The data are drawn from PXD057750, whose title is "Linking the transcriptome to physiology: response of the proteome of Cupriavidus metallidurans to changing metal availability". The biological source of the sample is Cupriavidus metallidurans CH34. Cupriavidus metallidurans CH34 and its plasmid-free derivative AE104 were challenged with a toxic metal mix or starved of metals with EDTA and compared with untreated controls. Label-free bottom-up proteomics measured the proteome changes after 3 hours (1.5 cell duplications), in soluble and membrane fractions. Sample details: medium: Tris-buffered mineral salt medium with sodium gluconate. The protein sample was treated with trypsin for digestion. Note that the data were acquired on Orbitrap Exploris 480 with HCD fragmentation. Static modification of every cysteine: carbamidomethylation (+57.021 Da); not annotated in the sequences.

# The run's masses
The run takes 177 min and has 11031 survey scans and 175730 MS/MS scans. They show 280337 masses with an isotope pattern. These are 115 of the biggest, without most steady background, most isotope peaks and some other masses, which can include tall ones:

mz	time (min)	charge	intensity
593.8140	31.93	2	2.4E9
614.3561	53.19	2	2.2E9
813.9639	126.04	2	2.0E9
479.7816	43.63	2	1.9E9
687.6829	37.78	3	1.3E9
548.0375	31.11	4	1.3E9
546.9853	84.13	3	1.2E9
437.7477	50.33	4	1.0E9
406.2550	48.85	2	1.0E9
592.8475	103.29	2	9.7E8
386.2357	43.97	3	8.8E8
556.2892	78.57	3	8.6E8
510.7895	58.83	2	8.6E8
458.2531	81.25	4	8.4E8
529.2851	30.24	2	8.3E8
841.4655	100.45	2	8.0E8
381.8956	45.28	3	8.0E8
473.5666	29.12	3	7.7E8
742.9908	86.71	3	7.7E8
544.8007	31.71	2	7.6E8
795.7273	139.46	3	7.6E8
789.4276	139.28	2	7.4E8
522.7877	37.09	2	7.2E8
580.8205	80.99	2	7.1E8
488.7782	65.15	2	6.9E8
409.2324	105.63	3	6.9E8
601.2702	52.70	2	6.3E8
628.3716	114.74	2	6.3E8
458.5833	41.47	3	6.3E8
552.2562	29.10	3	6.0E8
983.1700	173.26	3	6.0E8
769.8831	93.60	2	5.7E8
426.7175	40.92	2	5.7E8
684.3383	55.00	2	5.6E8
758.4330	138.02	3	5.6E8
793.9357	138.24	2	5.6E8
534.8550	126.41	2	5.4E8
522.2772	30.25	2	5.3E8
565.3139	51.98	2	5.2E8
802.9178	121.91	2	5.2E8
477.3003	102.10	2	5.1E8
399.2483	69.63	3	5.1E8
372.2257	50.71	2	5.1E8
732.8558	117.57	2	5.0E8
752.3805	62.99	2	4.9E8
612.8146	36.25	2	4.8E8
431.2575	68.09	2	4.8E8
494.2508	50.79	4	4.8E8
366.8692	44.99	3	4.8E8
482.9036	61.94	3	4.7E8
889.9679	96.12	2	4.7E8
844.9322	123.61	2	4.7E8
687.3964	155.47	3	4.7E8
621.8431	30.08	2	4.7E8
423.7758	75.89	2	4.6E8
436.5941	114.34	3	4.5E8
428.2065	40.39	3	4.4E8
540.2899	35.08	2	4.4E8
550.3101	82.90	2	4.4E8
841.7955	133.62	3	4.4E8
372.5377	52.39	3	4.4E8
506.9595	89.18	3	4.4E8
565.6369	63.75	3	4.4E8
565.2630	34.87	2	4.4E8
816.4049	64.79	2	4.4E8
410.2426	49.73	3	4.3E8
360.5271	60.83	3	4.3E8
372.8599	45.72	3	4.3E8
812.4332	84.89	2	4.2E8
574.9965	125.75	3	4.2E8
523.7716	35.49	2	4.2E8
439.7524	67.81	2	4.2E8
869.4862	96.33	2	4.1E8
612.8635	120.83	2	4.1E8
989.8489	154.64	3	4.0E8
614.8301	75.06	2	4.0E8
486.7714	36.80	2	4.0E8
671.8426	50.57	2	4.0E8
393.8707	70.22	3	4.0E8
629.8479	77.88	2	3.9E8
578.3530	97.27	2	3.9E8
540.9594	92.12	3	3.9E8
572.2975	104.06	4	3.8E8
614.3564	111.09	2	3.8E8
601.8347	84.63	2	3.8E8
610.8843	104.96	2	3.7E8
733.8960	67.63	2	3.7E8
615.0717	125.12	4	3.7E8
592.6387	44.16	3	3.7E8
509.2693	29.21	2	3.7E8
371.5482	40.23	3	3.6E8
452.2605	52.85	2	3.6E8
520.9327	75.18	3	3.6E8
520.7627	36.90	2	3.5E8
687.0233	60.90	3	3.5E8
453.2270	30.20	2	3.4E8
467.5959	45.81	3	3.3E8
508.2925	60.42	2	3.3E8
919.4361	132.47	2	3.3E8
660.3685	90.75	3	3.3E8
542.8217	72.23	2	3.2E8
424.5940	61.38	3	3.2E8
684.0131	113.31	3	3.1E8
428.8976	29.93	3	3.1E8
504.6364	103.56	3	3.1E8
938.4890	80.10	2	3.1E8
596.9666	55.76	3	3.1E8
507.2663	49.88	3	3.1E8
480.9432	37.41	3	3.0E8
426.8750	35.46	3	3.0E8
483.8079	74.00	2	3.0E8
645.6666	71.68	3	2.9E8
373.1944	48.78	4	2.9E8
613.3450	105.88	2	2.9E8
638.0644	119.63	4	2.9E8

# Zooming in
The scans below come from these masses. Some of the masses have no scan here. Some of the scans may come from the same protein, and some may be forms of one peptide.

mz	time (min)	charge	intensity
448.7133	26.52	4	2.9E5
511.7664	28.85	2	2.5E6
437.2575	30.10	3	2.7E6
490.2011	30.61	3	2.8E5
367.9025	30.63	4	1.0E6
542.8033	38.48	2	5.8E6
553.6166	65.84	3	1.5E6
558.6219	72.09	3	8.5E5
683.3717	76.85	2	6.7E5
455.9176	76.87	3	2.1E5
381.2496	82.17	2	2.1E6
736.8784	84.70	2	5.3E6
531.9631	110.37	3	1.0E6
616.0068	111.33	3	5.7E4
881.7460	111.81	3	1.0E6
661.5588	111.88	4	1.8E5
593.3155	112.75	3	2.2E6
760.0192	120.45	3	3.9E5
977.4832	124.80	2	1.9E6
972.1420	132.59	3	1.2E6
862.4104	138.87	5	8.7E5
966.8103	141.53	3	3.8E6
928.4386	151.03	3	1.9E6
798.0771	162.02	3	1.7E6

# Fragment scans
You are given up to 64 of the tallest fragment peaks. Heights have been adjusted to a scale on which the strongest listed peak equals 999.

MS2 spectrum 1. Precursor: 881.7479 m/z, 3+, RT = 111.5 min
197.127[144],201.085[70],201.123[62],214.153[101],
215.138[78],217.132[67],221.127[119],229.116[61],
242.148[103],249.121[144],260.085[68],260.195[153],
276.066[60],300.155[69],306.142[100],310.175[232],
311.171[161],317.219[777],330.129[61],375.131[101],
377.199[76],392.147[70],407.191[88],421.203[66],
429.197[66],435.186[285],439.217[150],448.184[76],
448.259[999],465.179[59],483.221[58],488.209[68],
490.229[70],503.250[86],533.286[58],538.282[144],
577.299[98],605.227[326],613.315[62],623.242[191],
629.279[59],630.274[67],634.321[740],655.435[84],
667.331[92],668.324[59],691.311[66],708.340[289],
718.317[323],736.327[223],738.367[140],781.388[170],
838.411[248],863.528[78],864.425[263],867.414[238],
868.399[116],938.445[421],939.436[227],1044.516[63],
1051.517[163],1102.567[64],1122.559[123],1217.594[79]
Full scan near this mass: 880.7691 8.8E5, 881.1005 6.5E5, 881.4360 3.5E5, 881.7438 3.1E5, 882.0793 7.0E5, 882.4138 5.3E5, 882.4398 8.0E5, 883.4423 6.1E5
Peak assignments: 310.175: y2 | 439.217: y3 | 538.282: y4 | 667.331: y5 | 738.367: y6 | 867.414: y7 | 938.445: y8 | 1051.517: y9 | 1122.559: y10 | 1102.567: b9 | 1217.594: b10 | 421.203: y3-H2O
Leading candidate: GLKPVNWCFDCGSALAEAEVEYK (high)
Protein: Isoleucine--tRNA ligase (ileS, Q1LJB8)

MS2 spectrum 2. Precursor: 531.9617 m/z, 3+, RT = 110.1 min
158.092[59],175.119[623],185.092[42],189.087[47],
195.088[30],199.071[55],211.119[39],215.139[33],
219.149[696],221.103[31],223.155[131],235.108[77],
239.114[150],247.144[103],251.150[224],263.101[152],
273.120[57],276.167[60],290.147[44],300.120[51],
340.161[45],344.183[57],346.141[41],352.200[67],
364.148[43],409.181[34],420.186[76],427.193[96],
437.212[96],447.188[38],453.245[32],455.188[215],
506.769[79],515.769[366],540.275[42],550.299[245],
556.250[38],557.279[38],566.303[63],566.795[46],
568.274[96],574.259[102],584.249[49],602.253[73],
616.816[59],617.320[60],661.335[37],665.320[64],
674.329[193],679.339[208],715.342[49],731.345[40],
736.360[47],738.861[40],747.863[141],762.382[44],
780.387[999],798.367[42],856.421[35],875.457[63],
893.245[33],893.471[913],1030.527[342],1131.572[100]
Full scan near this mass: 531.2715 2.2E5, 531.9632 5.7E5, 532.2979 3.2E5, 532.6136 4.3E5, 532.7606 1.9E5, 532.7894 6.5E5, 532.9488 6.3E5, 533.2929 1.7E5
Peak assignments: 175.119: y1 | 276.167: y2 | 251.150: b2 | 158.092: y1-NH3 | 223.155: a2
Leading candidate: LHALPWSALTLDTR (low); or AVFFNRLGEIRDR as its M+1 isotope (very low)
Protein: PRC-barrel domain-containing protein (Rmet_4945, Q1LDG9), if the peptide is right
Probably mixed in: VFDTTHLTELFDR, charge 3, m/z 531.94; its peaks: 247.144: b2 | 290.147: y2 | 437.212: y3 | 550.299: y4 | 679.339: y5 | 780.387: y6 | 893.471: y7 | 1030.527: y8 | 1131.572: y9

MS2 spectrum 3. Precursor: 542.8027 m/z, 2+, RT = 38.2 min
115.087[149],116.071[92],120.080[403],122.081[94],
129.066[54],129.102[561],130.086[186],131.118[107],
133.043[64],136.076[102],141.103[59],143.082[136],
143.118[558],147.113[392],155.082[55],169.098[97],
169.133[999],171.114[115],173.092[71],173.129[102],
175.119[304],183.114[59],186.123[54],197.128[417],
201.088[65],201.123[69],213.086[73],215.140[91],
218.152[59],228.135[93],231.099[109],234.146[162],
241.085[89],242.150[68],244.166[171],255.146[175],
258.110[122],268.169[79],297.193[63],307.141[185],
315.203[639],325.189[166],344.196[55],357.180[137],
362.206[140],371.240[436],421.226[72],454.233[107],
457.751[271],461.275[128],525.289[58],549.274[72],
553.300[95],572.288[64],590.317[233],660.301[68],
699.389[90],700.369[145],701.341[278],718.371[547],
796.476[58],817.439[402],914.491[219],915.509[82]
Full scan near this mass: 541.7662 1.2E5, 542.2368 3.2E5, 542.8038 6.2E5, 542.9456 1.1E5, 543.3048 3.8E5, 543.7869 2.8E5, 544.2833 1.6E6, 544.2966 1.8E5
Peak assignments: 147.113: y1 | 234.146: y2 | 362.206: y3 | 461.275: y4 | 590.317: y5 | 718.371: y6 | 817.439: y7 | 914.491: y8 | 457.751: y8^2+ | 171.114: b2 | 268.169: b3 | 129.102: y1-H2O | 130.086: y1-NH3 | 344.196: y3-H2O | 700.369: y6-H2O | 701.341: y6-NH3 | 143.118: a2 | 325.189: int(PVQ) | 357.180: int(VQE) | 454.233: int(PVQE) | 553.300: int(PVQEV)
Leading candidate: GLPVQEVQSK (high)
Protein: Isoleucine--tRNA ligase (ileS, Q1LJB8)

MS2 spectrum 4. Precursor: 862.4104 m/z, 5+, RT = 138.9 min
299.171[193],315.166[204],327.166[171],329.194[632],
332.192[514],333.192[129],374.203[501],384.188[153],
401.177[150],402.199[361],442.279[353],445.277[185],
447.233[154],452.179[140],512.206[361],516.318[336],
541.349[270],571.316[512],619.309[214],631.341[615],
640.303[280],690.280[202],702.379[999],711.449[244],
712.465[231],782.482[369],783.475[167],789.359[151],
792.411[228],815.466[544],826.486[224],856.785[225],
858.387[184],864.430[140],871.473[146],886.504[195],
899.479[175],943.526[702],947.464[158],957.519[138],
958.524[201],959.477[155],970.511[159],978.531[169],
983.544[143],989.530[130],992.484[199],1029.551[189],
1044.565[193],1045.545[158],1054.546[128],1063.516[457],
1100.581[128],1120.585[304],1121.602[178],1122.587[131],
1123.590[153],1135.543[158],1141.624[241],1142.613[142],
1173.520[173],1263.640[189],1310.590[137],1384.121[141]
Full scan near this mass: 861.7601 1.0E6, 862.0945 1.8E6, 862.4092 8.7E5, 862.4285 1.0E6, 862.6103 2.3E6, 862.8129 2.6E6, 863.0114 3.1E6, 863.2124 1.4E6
Peak assignments: no ion series assigned
Leading candidate: not identified
Some peaks fit a peptide that may have been co-isolated: YIDQVIGGTNCVYAAMNGLVLPGR, charge 3, m/z 861.10; its peaks: 329.194: y3 | 442.279: y4 | 541.349: y5 | 619.309: b5 | 711.449: y7

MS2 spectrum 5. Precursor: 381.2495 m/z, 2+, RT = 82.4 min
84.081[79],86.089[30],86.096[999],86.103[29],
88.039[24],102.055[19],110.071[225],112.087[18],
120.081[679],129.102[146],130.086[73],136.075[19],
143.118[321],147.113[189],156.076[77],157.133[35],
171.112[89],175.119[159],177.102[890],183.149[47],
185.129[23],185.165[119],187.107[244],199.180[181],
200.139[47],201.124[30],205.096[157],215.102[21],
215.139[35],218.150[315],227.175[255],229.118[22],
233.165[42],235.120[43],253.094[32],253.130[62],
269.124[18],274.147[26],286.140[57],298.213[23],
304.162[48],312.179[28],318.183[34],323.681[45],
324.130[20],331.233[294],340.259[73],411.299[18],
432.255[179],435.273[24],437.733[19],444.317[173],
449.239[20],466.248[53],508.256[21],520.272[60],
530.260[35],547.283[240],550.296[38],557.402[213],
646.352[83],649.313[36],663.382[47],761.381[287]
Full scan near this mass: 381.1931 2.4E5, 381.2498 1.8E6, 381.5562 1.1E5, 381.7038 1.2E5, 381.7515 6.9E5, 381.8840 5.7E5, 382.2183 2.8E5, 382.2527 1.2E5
Peak assignments: 147.113: y1 | 218.150: y2 | 331.233: y3 | 444.317: y4 | 557.402: y5 | 205.096: b2 | 318.183: b3 | 129.102: y1-H2O | 130.086: y1-NH3 | 200.139: y2-H2O | 201.124: y2-NH3 | 177.102: a2 | 157.133: int(LA-CO) | 185.129: int(LA) | 199.180: int(LI-CO) | 227.175: int(LI) | 298.213: int(ILA) | 340.259: int(LIL) | 411.299: int(LILA) | 84.081: imm. K-NH3 | 86.096: imm. L/I | 120.081: imm. F
Leading candidate: GFLILAK (medium)
Protein: Isoleucine--tRNA ligase (ileS, Q1LJB8), if the peptide is right

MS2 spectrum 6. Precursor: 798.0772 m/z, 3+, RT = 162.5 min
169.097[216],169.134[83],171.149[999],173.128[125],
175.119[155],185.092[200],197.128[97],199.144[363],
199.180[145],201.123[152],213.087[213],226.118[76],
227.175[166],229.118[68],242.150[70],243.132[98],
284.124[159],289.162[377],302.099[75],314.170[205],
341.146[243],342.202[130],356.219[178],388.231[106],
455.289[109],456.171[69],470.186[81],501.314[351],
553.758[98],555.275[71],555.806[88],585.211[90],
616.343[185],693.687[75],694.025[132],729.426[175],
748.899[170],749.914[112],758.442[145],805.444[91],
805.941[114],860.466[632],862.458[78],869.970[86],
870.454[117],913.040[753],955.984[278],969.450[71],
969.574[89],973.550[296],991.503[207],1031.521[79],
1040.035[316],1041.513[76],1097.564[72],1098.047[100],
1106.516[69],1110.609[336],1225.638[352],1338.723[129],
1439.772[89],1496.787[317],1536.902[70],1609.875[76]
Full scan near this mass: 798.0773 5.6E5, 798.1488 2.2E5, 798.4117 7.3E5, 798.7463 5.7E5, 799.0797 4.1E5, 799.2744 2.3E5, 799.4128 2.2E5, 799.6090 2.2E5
Peak assignments: 175.119: y1 | 289.162: y3 | 388.231: y4 | 501.314: y5 | 616.343: y6 | 729.426: y7 | 860.466: y8 | 973.550: y9 | 1110.609: y10 | 555.806: y10^2+ | 1225.638: y11 | 1338.723: y12 | 1439.772: y13 | 1496.787: y14 | 748.899: y14^2+ | 1609.875: y15 | 805.444: y15^2+ | 869.970: y16^2+ | 955.984: y18^2+ | 991.503: y19^2+ | 1040.035: y20^2+ | 693.687: y20^3+ | 199.144: b2 | 314.170: b3 | 1031.521: y20-NH3^2+ | 171.149: a2 | 169.097: int(PA) | 185.092: int(DP-CO) | 201.123: int(ID-CO) | 213.087: int(DP) | 226.118: int(PAG) | 229.118: int(ID) | 243.132: int(EL) | 284.124: int(DPA) | 302.099: int(GDE) | 341.146: int(DPAG) | 342.202: int(LDI) | 470.186: int(PAGDE) | 694.025: y20^3+ isotope | 805.941: y15^2+ isotope
Leading candidate: VVDPAGDELGTIDHIMLDIVGGR (high)
Protein: PRC-barrel domain-containing protein (Rmet_4945, Q1LDG9)

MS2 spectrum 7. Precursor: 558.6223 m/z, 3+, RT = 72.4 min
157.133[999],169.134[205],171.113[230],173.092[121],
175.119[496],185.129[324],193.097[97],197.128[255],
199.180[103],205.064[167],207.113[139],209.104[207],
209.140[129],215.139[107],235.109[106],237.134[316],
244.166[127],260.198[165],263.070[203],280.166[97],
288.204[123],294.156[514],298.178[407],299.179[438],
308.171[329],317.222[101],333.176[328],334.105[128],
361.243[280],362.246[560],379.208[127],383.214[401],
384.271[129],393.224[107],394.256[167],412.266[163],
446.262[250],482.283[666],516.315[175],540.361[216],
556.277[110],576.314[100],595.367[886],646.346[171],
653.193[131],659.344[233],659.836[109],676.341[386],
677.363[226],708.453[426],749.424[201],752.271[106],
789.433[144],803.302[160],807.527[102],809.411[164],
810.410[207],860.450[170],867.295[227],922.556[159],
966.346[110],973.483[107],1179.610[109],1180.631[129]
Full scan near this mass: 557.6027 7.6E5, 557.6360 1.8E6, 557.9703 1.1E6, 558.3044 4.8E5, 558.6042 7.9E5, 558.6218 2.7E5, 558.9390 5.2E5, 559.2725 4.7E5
Peak assignments: 175.119: y1 | 288.204: y2 | 516.315: y4 | 676.341: y5 | 789.433: y6 | 171.113: a2
Leading candidate: TPDGKDVTALCVELR (fairly high)
Protein: Uncharacterized protein (Rmet_3211, Q1LIE3)
Probably mixed in: M(ox)GEM(ox)GDVDVLLVHAR, charge 3, m/z 558.60; its peaks: 205.064: b2 | 334.105: b3 | 383.214: y3 | 482.283: y4 | 595.367: y5 | 653.193: b6 | 708.453: y6

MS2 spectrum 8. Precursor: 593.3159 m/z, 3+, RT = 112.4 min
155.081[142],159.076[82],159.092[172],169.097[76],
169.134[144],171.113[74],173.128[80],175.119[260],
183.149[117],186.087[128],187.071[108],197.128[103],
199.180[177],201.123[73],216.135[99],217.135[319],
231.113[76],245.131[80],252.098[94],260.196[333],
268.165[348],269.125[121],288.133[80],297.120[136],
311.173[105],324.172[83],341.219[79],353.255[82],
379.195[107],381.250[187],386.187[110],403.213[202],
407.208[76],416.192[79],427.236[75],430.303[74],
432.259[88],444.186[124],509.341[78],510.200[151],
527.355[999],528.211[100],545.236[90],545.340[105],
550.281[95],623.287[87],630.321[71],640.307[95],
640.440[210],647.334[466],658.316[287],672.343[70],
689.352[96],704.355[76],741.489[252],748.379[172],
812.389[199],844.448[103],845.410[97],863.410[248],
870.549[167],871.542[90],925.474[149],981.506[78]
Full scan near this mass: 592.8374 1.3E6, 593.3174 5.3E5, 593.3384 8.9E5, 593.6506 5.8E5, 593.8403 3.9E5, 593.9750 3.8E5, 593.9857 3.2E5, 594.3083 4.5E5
Peak assignments: 175.119: y1 | 403.213: y3 | 550.281: y4 | 647.334: y5 | 324.172: y5^2+ | 748.379: y6 | 863.410: y7 | 216.135: b2 | 379.195: b3 | 386.187: y3-NH3 | 672.343: b6-NH3 | 311.173: int(PVN) | 341.219: int(NLL)
Leading candidate: SKYPVNLLDTPFPMR (high)
Protein: Isoleucine--tRNA ligase (ileS, Q1LJB8)

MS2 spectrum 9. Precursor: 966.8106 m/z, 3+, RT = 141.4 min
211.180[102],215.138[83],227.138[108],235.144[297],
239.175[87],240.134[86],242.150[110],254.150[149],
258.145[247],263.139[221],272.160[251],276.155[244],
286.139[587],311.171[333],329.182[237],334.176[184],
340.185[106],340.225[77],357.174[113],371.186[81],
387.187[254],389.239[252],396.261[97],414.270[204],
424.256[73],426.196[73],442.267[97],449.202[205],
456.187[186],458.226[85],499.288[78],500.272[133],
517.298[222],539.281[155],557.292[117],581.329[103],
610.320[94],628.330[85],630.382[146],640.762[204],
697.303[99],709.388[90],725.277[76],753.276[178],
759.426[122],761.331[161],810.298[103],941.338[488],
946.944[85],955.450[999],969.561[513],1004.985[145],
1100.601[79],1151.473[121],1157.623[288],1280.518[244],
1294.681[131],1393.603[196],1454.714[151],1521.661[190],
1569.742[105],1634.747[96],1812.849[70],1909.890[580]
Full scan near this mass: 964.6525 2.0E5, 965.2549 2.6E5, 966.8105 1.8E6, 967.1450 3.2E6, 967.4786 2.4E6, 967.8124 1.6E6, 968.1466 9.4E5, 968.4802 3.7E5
Peak assignments: 276.155: y2 | 389.239: y3 | 517.298: y4 | 630.382: y5 | 759.426: y6 | 969.561: y8 | 1100.601: y9 | 1157.623: y10 | 1294.681: y11 | 1454.714: y12 | 1569.742: y13 | 1812.849: y15 | 1909.890: y16 | 955.450: y16^2+ | 1004.985: y17^2+ | 272.160: b3 | 329.182: b4 | 442.267: b5 | 557.292: b6 | 628.330: b7 | 258.145: y2-H2O | 499.288: y4-H2O | 500.272: y4-NH3 | 946.944: y16-NH3^2+ | 254.150: b3-H2O | 311.171: b4-H2O | 424.256: b5-H2O | 539.281: b6-H2O | 610.320: b7-H2O | 709.388: b8-H2O | 414.270: a5 | 215.138: int(LT) | 235.144: int(VY-CO) | 242.150: int(IQ) | 263.139: int(VY) | 286.139: int(GLD) | 334.176: int(AVY) | 340.185: int(PIE) | 357.174: int(GLDA) | 387.187: int(TGLD) | 449.202: int(DAVY) | 456.187: int(PGWD) | 581.329: int(PIEIQ) | 753.276: int(PGWDCH)
Leading candidate: GLTGLDAVYVPGWDCHGMPIEIQIEK (high)
Protein: Isoleucine--tRNA ligase (ileS, Q1LJB8)

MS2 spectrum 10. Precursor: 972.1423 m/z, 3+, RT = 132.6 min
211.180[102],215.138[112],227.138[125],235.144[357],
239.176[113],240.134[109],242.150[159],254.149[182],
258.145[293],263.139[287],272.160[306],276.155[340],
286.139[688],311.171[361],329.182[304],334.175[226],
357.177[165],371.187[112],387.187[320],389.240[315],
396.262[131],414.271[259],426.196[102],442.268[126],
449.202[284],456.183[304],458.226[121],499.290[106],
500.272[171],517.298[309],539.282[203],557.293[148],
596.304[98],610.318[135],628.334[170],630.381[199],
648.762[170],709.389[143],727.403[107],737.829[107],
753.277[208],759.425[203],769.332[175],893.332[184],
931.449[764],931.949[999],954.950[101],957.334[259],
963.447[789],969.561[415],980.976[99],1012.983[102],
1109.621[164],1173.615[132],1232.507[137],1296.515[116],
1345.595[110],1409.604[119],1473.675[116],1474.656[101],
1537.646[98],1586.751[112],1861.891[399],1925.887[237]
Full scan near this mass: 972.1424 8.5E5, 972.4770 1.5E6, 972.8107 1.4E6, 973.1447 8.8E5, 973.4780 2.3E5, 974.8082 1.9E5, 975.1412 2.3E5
Relative to scan 9, this peptide measures about 16.00 Da heavier. Shared peaks include scan 9's b6, b7, y2, y3, y4, y5, y6 and y8. Moved by the same mass, divided by the ion's charge: scan 9's y10 to 1173.615, y16 to 1925.887, y16^2+ to 963.447, y17^2+ to 1012.983.
Peak assignments: 276.155: y2 | 389.240: y3 | 517.298: y4 | 630.381: y5 | 759.425: y6 | 969.561: y8 | 1173.615: y10 | 1925.887: y16 | 963.447: y16^2+ | 1012.983: y17^2+ | 272.160: b3 | 329.182: b4 | 442.268: b5 | 557.293: b6 | 628.334: b7 | 727.403: b8 | 258.145: y2-H2O | 499.290: y4-H2O | 500.272: y4-NH3 | 1109.621: y10-CH4SO | 1861.891: y16-CH4SO | 931.449: y16-CH4SO^2+ | 980.976: y17-CH4SO^2+ | 254.149: b3-H2O | 311.171: b4-H2O | 539.282: b6-H2O | 610.318: b7-H2O | 709.389: b8-H2O | 414.271: a5 | 215.138: int(LT) | 235.144: int(VY-CO) | 242.150: int(IQ) | 263.139: int(VY) | 286.139: int(GLD) | 334.175: int(AVY) | 357.177: int(GLDA) | 387.187: int(TGLD) | 449.202: int(DAVY) | 753.277: int(PGWDCH) | 931.949: y16-CH4SO^2+ isotope
Leading candidate: GLTGLDAVYVPGWDCHGM(ox)PIEIQIEK (high)
Protein: Isoleucine--tRNA ligase (ileS, Q1LJB8)

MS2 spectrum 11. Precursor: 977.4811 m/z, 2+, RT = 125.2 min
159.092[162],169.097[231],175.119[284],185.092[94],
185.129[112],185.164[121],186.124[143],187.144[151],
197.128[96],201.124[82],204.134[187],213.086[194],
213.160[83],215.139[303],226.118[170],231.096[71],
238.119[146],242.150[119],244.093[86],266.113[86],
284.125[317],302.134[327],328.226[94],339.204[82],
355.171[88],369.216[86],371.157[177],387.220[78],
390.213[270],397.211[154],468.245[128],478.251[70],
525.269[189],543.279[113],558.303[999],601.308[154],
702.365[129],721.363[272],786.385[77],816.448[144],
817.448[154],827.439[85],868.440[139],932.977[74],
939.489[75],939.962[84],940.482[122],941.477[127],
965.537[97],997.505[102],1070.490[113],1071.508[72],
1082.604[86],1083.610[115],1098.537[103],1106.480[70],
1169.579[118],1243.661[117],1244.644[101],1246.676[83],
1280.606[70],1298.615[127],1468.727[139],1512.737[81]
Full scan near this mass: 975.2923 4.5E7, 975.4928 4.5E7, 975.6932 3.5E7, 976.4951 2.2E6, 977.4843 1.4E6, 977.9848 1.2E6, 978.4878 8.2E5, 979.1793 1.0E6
Peak assignments: 204.134: y2 | 390.213: y3 | 558.303: y5 | 721.363: y6 | 868.440: y7 | 1098.537: y9 | 1169.579: y10 | 1298.615: y11 | 1468.727: y13 | 231.096: b2 | 302.134: b3 | 543.279: b6 | 186.124: y2-H2O | 1280.606: y11-H2O | 213.086: b2-H2O | 284.125: b3-H2O | 397.211: b4-H2O | 468.245: b5-H2O | 525.269: b6-H2O | 939.489: b10-H2O | 169.097: int(PA) | 185.129: int(AL) | 242.150: int(LAG) | 159.092: imm. W
Leading candidate: ETALAGIEATEFYPAWGK (high)
Protein: Isoleucine--tRNA ligase (ileS, Q1LJB8)

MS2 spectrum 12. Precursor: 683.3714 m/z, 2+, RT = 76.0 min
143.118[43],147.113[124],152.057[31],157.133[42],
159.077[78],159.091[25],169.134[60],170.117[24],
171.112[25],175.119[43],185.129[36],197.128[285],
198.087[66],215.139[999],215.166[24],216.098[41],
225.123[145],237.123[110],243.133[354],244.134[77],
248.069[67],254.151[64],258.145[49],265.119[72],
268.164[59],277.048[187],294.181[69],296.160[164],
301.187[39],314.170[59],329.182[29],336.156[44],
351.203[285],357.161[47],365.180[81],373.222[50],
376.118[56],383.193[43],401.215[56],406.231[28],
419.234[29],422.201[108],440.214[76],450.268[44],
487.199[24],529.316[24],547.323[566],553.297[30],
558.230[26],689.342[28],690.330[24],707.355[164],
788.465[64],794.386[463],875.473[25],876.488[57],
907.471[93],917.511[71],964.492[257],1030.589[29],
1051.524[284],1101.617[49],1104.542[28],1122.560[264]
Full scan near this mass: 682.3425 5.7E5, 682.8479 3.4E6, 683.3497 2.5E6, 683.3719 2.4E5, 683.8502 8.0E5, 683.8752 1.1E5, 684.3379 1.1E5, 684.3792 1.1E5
Peak assignments: 175.119: y1 | 788.465: y8 | 917.511: y9 | 1030.589: y10 | 265.119: b2 | 336.156: b3 | 401.215: y4-NH3 | 237.123: a2
Leading candidate: TYALEGTIVATAR (fairly high)
Protein: Isoleucine--tRNA ligase (ileS, Q1LJB8)
Probably mixed in: ELASGLSCPVGFK, charge 2, m/z 682.85; its peaks: 147.113: y1 | 243.133: b2 | 294.181: y2 | 314.170: b3 | 351.203: y3 | 450.268: y4 | 547.323: y5 | 707.355: y6 | 794.386: y7 | 907.471: y8 | 964.492: y9 | 1051.524: y10 | 1122.560: y11

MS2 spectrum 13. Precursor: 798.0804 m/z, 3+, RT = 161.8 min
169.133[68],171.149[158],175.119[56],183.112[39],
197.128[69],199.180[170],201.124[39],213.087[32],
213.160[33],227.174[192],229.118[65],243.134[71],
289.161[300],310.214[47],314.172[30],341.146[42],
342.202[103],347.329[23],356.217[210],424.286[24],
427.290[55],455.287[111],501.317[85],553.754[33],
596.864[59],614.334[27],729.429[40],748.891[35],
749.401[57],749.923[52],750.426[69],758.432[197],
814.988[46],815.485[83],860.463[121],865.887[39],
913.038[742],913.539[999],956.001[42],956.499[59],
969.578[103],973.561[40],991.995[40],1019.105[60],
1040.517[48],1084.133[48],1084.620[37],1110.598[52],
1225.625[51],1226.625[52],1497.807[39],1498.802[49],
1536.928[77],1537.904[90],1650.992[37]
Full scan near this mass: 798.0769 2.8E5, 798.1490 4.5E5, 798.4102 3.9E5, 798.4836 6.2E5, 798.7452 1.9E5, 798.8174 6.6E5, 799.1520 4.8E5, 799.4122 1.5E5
The same precursor as scan 6. The peaks in common include scan 6's y5, y7, y8, y9, y10, y11, y14^2+ and y18^2+.
Peak assignments: 175.119: y1 | 289.161: y3 | 501.317: y5 | 729.429: y7 | 860.463: y8 | 973.561: y9 | 1110.598: y10 | 1225.625: y11 | 748.891: y14^2+ | 956.001: y18^2+ | 314.172: b3 | 356.217: y7-H2O^2+ | 171.149: a2 | 341.146: int(DPAG) | 342.202: int(LDI) | 956.499: y18^2+ isotope | 1226.625: y11 isotope
Leading candidate: VVDPAGDELGTIDHIMLDIVGGR (high)
Protein: PRC-barrel domain-containing protein (Rmet_4945, Q1LDG9)

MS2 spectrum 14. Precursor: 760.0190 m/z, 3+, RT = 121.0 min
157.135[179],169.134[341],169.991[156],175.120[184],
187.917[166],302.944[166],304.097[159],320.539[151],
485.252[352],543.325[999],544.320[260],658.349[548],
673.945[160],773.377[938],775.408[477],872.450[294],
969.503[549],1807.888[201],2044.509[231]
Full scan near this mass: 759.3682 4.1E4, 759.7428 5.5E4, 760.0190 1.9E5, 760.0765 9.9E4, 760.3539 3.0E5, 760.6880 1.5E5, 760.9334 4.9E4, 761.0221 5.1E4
Peak assignments: 175.120: y1 | 543.325: y5 | 658.349: y6 | 773.377: y7 | 872.450: y8 | 969.503: y9 | 485.252: y9^2+ | 304.097: int(GMD)
Leading candidate: ATSQWFAGMDVDPVDN(deam)GPTLR (fairly high)
Protein: Isoleucine--tRNA ligase (ileS, Q1LJB8)

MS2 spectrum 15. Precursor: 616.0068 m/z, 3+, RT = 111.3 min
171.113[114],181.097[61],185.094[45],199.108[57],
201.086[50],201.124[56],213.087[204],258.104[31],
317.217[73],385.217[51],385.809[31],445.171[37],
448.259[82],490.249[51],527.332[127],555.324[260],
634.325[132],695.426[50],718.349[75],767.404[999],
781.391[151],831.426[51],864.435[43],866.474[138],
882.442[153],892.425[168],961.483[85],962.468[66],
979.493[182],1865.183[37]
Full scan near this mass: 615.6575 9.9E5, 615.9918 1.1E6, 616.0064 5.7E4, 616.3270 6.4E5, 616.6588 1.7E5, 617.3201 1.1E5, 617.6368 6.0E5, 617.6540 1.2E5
Peak assignments: no ion series assigned
Leading candidate: unassigned
Some peaks fit a peptide that may have been co-isolated: RVEGLPDVPTFGEMGLK, charge 3, m/z 615.66; its peaks: 317.217: y3 | 385.217: b3 | 448.259: y4 | 555.324: b5 | 634.325: y6 | 767.404: b7 | 781.391: y7 | 866.474: b8 | 882.442: y8 | 979.493: y9

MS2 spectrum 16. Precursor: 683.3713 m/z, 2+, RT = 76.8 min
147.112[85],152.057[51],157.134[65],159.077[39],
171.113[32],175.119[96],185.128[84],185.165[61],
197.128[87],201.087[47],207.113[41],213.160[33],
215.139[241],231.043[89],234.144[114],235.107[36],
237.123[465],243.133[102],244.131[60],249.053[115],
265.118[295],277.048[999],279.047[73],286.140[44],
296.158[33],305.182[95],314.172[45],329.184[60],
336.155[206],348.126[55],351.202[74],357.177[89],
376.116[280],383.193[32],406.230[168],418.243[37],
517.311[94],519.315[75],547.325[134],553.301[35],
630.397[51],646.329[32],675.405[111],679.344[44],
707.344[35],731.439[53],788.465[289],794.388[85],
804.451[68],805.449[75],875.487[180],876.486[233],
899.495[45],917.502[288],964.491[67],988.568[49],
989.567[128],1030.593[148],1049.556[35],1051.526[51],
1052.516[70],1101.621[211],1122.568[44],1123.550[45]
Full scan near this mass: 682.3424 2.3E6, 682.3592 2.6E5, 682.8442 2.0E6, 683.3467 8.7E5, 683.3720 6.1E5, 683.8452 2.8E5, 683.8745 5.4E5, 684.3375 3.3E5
The same precursor as scan 12. Shared peaks include that scan's b2, b3, y1, y8, y9 and y10.
Peak assignments: 175.119: y1 | 418.243: y4 | 517.311: y5 | 630.397: y6 | 731.439: y7 | 788.465: y8 | 917.502: y9 | 1030.593: y10 | 1101.621: y11 | 265.118: b2 | 336.155: b3 | 899.495: y9-H2O | 237.123: a2 | 244.131: int(ATA) | 314.172: int(ALE)
Leading candidate: TYALEGTIVATAR (high)
Protein: Isoleucine--tRNA ligase (ileS, Q1LJB8)

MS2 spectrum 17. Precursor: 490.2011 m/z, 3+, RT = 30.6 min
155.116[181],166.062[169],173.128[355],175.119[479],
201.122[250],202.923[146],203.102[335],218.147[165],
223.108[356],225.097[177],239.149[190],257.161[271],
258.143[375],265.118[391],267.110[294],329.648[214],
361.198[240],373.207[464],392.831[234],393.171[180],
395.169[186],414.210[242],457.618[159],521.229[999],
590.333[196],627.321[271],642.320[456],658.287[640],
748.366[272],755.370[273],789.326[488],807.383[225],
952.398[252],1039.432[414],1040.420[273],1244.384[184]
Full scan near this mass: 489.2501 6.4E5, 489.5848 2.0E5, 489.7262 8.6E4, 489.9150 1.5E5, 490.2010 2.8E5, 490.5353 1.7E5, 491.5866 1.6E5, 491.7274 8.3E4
Peak assignments: 175.119: y1 | 361.198: y2 | 521.229: y3 | 658.287: y4 | 329.648: y4^2+ | 789.326: y5 | 395.169: y5^2+ | 952.398: y6 | 1039.432: y7 | 392.831: y8^3+ | 265.118: a2
Leading candidate: YEHSYMHCWR (high)
Protein: Isoleucine--tRNA ligase (ileS, Q1LJB8)

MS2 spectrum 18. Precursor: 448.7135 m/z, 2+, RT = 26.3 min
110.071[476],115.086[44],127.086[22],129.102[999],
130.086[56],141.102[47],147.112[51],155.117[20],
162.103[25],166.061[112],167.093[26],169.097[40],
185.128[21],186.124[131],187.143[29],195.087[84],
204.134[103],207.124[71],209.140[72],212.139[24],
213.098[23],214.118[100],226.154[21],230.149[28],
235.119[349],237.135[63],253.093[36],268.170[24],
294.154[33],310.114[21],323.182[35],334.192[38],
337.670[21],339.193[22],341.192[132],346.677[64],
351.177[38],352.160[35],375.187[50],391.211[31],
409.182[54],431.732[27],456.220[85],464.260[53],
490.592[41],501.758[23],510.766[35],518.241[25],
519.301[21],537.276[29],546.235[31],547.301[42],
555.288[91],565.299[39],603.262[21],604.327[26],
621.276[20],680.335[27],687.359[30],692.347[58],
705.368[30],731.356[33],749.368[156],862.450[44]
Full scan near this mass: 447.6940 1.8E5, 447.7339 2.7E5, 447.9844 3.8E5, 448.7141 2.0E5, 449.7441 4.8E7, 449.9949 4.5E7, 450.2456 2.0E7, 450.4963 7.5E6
Peak assignments: no ion series assigned
Leading candidate: unidentified

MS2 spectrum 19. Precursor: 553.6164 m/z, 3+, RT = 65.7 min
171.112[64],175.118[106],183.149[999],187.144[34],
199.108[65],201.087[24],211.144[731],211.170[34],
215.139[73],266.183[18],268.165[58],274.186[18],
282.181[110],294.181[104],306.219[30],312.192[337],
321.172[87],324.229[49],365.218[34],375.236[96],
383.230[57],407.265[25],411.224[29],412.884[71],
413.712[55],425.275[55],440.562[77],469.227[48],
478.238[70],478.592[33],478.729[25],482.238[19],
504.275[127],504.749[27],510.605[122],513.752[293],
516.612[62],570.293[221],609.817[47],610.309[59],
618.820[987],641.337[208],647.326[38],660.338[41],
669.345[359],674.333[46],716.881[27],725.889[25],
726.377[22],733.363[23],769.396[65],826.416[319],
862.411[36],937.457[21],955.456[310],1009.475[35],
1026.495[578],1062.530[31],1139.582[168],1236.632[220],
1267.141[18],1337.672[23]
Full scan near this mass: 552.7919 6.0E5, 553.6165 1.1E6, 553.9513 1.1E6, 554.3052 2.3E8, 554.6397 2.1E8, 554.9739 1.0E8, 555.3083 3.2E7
Peak assignments: 175.118: y1 | 274.186: y2 | 955.456: y8 | 478.238: y8^2+ | 1026.495: y9 | 513.752: y9^2+ | 1139.582: y10 | 570.293: y10^2+ | 1236.632: y11 | 618.820: y11^2+ | 412.884: y11^3+ | 937.457: y8-H2O | 469.227: y8-H2O^2+ | 1009.475: y9-NH3 | 504.749: y9-H2O^2+ | 609.817: y11-H2O^2+ | 610.309: y11-NH3^2+ | 282.181: int(PLA)
Leading candidate: FHHPLAKM(ox)DAGYVR as its M+1 isotope (medium)
Protein: Isoleucine--tRNA ligase (ileS, Q1LJB8), if the peptide is right

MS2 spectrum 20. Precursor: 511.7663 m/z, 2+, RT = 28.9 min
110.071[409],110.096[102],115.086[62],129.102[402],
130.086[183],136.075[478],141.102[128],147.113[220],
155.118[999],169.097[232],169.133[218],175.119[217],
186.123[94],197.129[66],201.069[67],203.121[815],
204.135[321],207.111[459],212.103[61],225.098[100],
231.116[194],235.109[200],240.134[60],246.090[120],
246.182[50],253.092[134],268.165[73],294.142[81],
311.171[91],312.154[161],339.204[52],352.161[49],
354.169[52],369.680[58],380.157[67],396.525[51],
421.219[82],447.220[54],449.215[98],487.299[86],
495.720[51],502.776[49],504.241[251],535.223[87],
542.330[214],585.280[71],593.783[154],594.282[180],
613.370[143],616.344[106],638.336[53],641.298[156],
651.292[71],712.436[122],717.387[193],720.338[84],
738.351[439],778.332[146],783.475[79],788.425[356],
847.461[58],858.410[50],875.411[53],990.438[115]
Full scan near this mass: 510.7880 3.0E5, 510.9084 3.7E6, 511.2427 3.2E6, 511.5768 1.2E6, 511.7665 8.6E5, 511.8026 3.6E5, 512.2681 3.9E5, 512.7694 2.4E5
Peak assignments: 175.119: y1 | 487.299: y4 | 616.344: y5 | 717.387: y6 | 788.425: y7 | 235.109: b2 | 207.111: a2 | 136.075: imm. Y
Leading candidate: AYATEQIAR (high)
Protein: Isoleucine--tRNA ligase (ileS, Q1LJB8)

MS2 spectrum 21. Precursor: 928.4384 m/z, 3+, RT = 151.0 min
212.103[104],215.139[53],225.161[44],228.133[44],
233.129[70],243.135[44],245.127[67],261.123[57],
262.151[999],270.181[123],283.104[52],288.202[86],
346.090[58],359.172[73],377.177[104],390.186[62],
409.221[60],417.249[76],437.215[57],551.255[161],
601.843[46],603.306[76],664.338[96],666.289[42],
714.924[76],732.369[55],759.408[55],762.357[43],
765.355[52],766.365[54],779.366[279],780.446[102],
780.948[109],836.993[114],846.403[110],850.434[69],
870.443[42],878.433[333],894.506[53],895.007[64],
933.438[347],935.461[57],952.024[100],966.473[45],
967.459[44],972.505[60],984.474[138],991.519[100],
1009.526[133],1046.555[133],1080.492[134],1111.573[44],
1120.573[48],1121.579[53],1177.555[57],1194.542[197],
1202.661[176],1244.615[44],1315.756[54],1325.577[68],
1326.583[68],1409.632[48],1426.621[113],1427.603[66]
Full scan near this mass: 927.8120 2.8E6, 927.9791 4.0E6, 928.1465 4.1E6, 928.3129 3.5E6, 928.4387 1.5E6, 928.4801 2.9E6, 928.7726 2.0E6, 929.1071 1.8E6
Peak assignments: 288.202: y2 | 417.249: y3 | 603.306: y5 | 846.403: y7 | 933.438: y8 | 1080.492: y9 | 1194.542: y10 | 1325.577: y11 | 1426.621: y12 | 270.181: b3 | 870.443: b8 | 984.474: b9 | 1244.615: b11 | 1326.583: y23-H2O^2+ | 966.473: b9-H2O | 967.459: b9-NH3
Leading candidate: LGVLGDWENPYLTMNFSNEADELR (high)
Protein: Isoleucine--tRNA ligase (ileS, Q1LJB8)

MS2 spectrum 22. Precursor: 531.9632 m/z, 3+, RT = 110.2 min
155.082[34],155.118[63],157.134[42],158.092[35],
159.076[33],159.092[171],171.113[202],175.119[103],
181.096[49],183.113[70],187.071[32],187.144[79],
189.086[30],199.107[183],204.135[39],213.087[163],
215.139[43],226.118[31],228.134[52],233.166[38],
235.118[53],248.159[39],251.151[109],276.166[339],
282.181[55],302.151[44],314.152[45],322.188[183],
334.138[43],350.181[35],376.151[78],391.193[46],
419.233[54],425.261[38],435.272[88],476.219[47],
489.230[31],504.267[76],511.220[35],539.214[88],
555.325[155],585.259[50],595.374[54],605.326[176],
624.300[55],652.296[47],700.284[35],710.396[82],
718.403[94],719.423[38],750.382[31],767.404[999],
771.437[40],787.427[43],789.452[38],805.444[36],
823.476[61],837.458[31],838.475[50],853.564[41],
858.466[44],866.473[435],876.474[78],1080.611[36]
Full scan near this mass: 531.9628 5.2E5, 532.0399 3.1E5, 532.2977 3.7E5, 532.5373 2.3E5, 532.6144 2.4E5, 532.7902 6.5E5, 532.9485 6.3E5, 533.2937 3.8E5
Peak assignments: 175.119: y1 | 276.166: y2 | 391.193: y3 | 605.326: y5 | 789.452: y7 | 251.151: b2 | 322.188: b3 | 435.272: b4 | 718.403: b6 | 805.444: b7 | 876.474: b8 | 710.396: b13^2+ | 158.092: y1-NH3 | 771.437: y7-H2O | 787.427: b7-H2O | 858.466: b8-H2O | 282.181: int(ALP) | 159.092: imm. W
Leading candidate: LHALPWSALTLDTR (high)
Protein: PRC-barrel domain-containing protein (Rmet_4945, Q1LDG9)

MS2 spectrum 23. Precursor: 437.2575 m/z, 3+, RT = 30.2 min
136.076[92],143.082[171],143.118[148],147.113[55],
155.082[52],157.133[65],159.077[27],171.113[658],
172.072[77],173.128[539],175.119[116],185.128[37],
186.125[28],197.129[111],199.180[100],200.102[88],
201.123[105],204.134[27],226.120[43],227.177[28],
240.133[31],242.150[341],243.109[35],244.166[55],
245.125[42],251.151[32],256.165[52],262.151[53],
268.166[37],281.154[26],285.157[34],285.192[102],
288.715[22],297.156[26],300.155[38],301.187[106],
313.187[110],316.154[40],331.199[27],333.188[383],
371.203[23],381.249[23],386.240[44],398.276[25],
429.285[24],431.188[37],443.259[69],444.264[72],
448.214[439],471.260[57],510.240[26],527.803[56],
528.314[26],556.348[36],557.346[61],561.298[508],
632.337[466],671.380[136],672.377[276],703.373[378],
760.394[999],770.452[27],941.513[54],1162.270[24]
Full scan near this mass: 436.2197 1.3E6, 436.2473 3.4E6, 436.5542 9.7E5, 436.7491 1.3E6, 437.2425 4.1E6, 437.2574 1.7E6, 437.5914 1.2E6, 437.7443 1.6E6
Peak assignments: 147.113: y1 | 204.134: y2 | 301.187: y3 | 429.285: y4 | 557.346: y5 | 671.380: y6 | 770.452: y7 | 941.513: y9 | 471.260: y9^2+ | 527.803: y10^2+ | 143.082: b2 | 256.165: b3 | 186.125: y2-H2O
Leading candidate: AAIIGNVNQKPGK (fairly high)
Protein: PRC-barrel domain-containing protein (Rmet_4945, Q1LDG9)

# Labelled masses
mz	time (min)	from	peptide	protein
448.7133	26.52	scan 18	not assigned	-
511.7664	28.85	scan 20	AYATEQIAR	ileS
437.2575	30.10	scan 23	AAIIGNVNQKPGK	PRC-barrel domain-containing protein (Q1LDG9)
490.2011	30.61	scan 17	YEHSYMHCWR	ileS
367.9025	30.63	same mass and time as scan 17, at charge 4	YEHSYMHCWR	ileS
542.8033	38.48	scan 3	GLPVQEVQSK	ileS
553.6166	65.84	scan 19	FHHPLAKM(ox)DAGYVR as its M+1 isotope (uncertain)	ileS, if the peptide is right
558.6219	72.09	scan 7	TPDGKDVTALCVELR	Uncharacterized protein (Q1LIE3)
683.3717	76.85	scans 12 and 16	TYALEGTIVATAR	ileS
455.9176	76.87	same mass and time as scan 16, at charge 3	TYALEGTIVATAR	ileS
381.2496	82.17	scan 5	GFLILAK (uncertain)	ileS, if the peptide is right
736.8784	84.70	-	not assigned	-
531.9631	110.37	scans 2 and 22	LHALPWSALTLDTR	PRC-barrel domain-containing protein (Q1LDG9)
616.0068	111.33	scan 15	not assigned	-
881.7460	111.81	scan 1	GLKPVNWCFDCGSALAEAEVEYK	ileS
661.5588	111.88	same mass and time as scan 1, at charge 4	GLKPVNWCFDCGSALAEAEVEYK	ileS
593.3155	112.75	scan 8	SKYPVNLLDTPFPMR	ileS
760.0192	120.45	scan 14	ATSQWFAGMDVDPVDN(deam)GPTLR	ileS
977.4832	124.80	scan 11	ETALAGIEATEFYPAWGK	ileS
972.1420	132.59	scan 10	GLTGLDAVYVPGWDCHGM(ox)PIEIQIEK	ileS
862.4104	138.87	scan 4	not assigned	-
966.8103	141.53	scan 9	GLTGLDAVYVPGWDCHGMPIEIQIEK	ileS
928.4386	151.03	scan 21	LGVLGDWENPYLTMNFSNEADELR	ileS
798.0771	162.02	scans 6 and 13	VVDPAGDELGTIDHIMLDIVGGR	PRC-barrel domain-containing protein (Q1LDG9)

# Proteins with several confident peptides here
- Scans 1, 3, 8, 9, 10, 11, 12, 14, 16, 17, 20 and 21: 10 peptides of Isoleucine--tRNA ligase (ileS, Q1LJB8). These scans cover residues 12-26, 91-116, 121-130, 133-141, 149-172, 186-208, 292-304, 414-423 and 432-470 of its 959 residues. Scans 5 and 19 may belong here too.
- Scans 6, 13, 22 and 23: 3 peptides of PRC-barrel domain-containing protein (Rmet_4945, Q1LDG9). These scans cover residues 18-30, 46-68 and 86-99 of its 154 residues. Scan 2 may belong here too.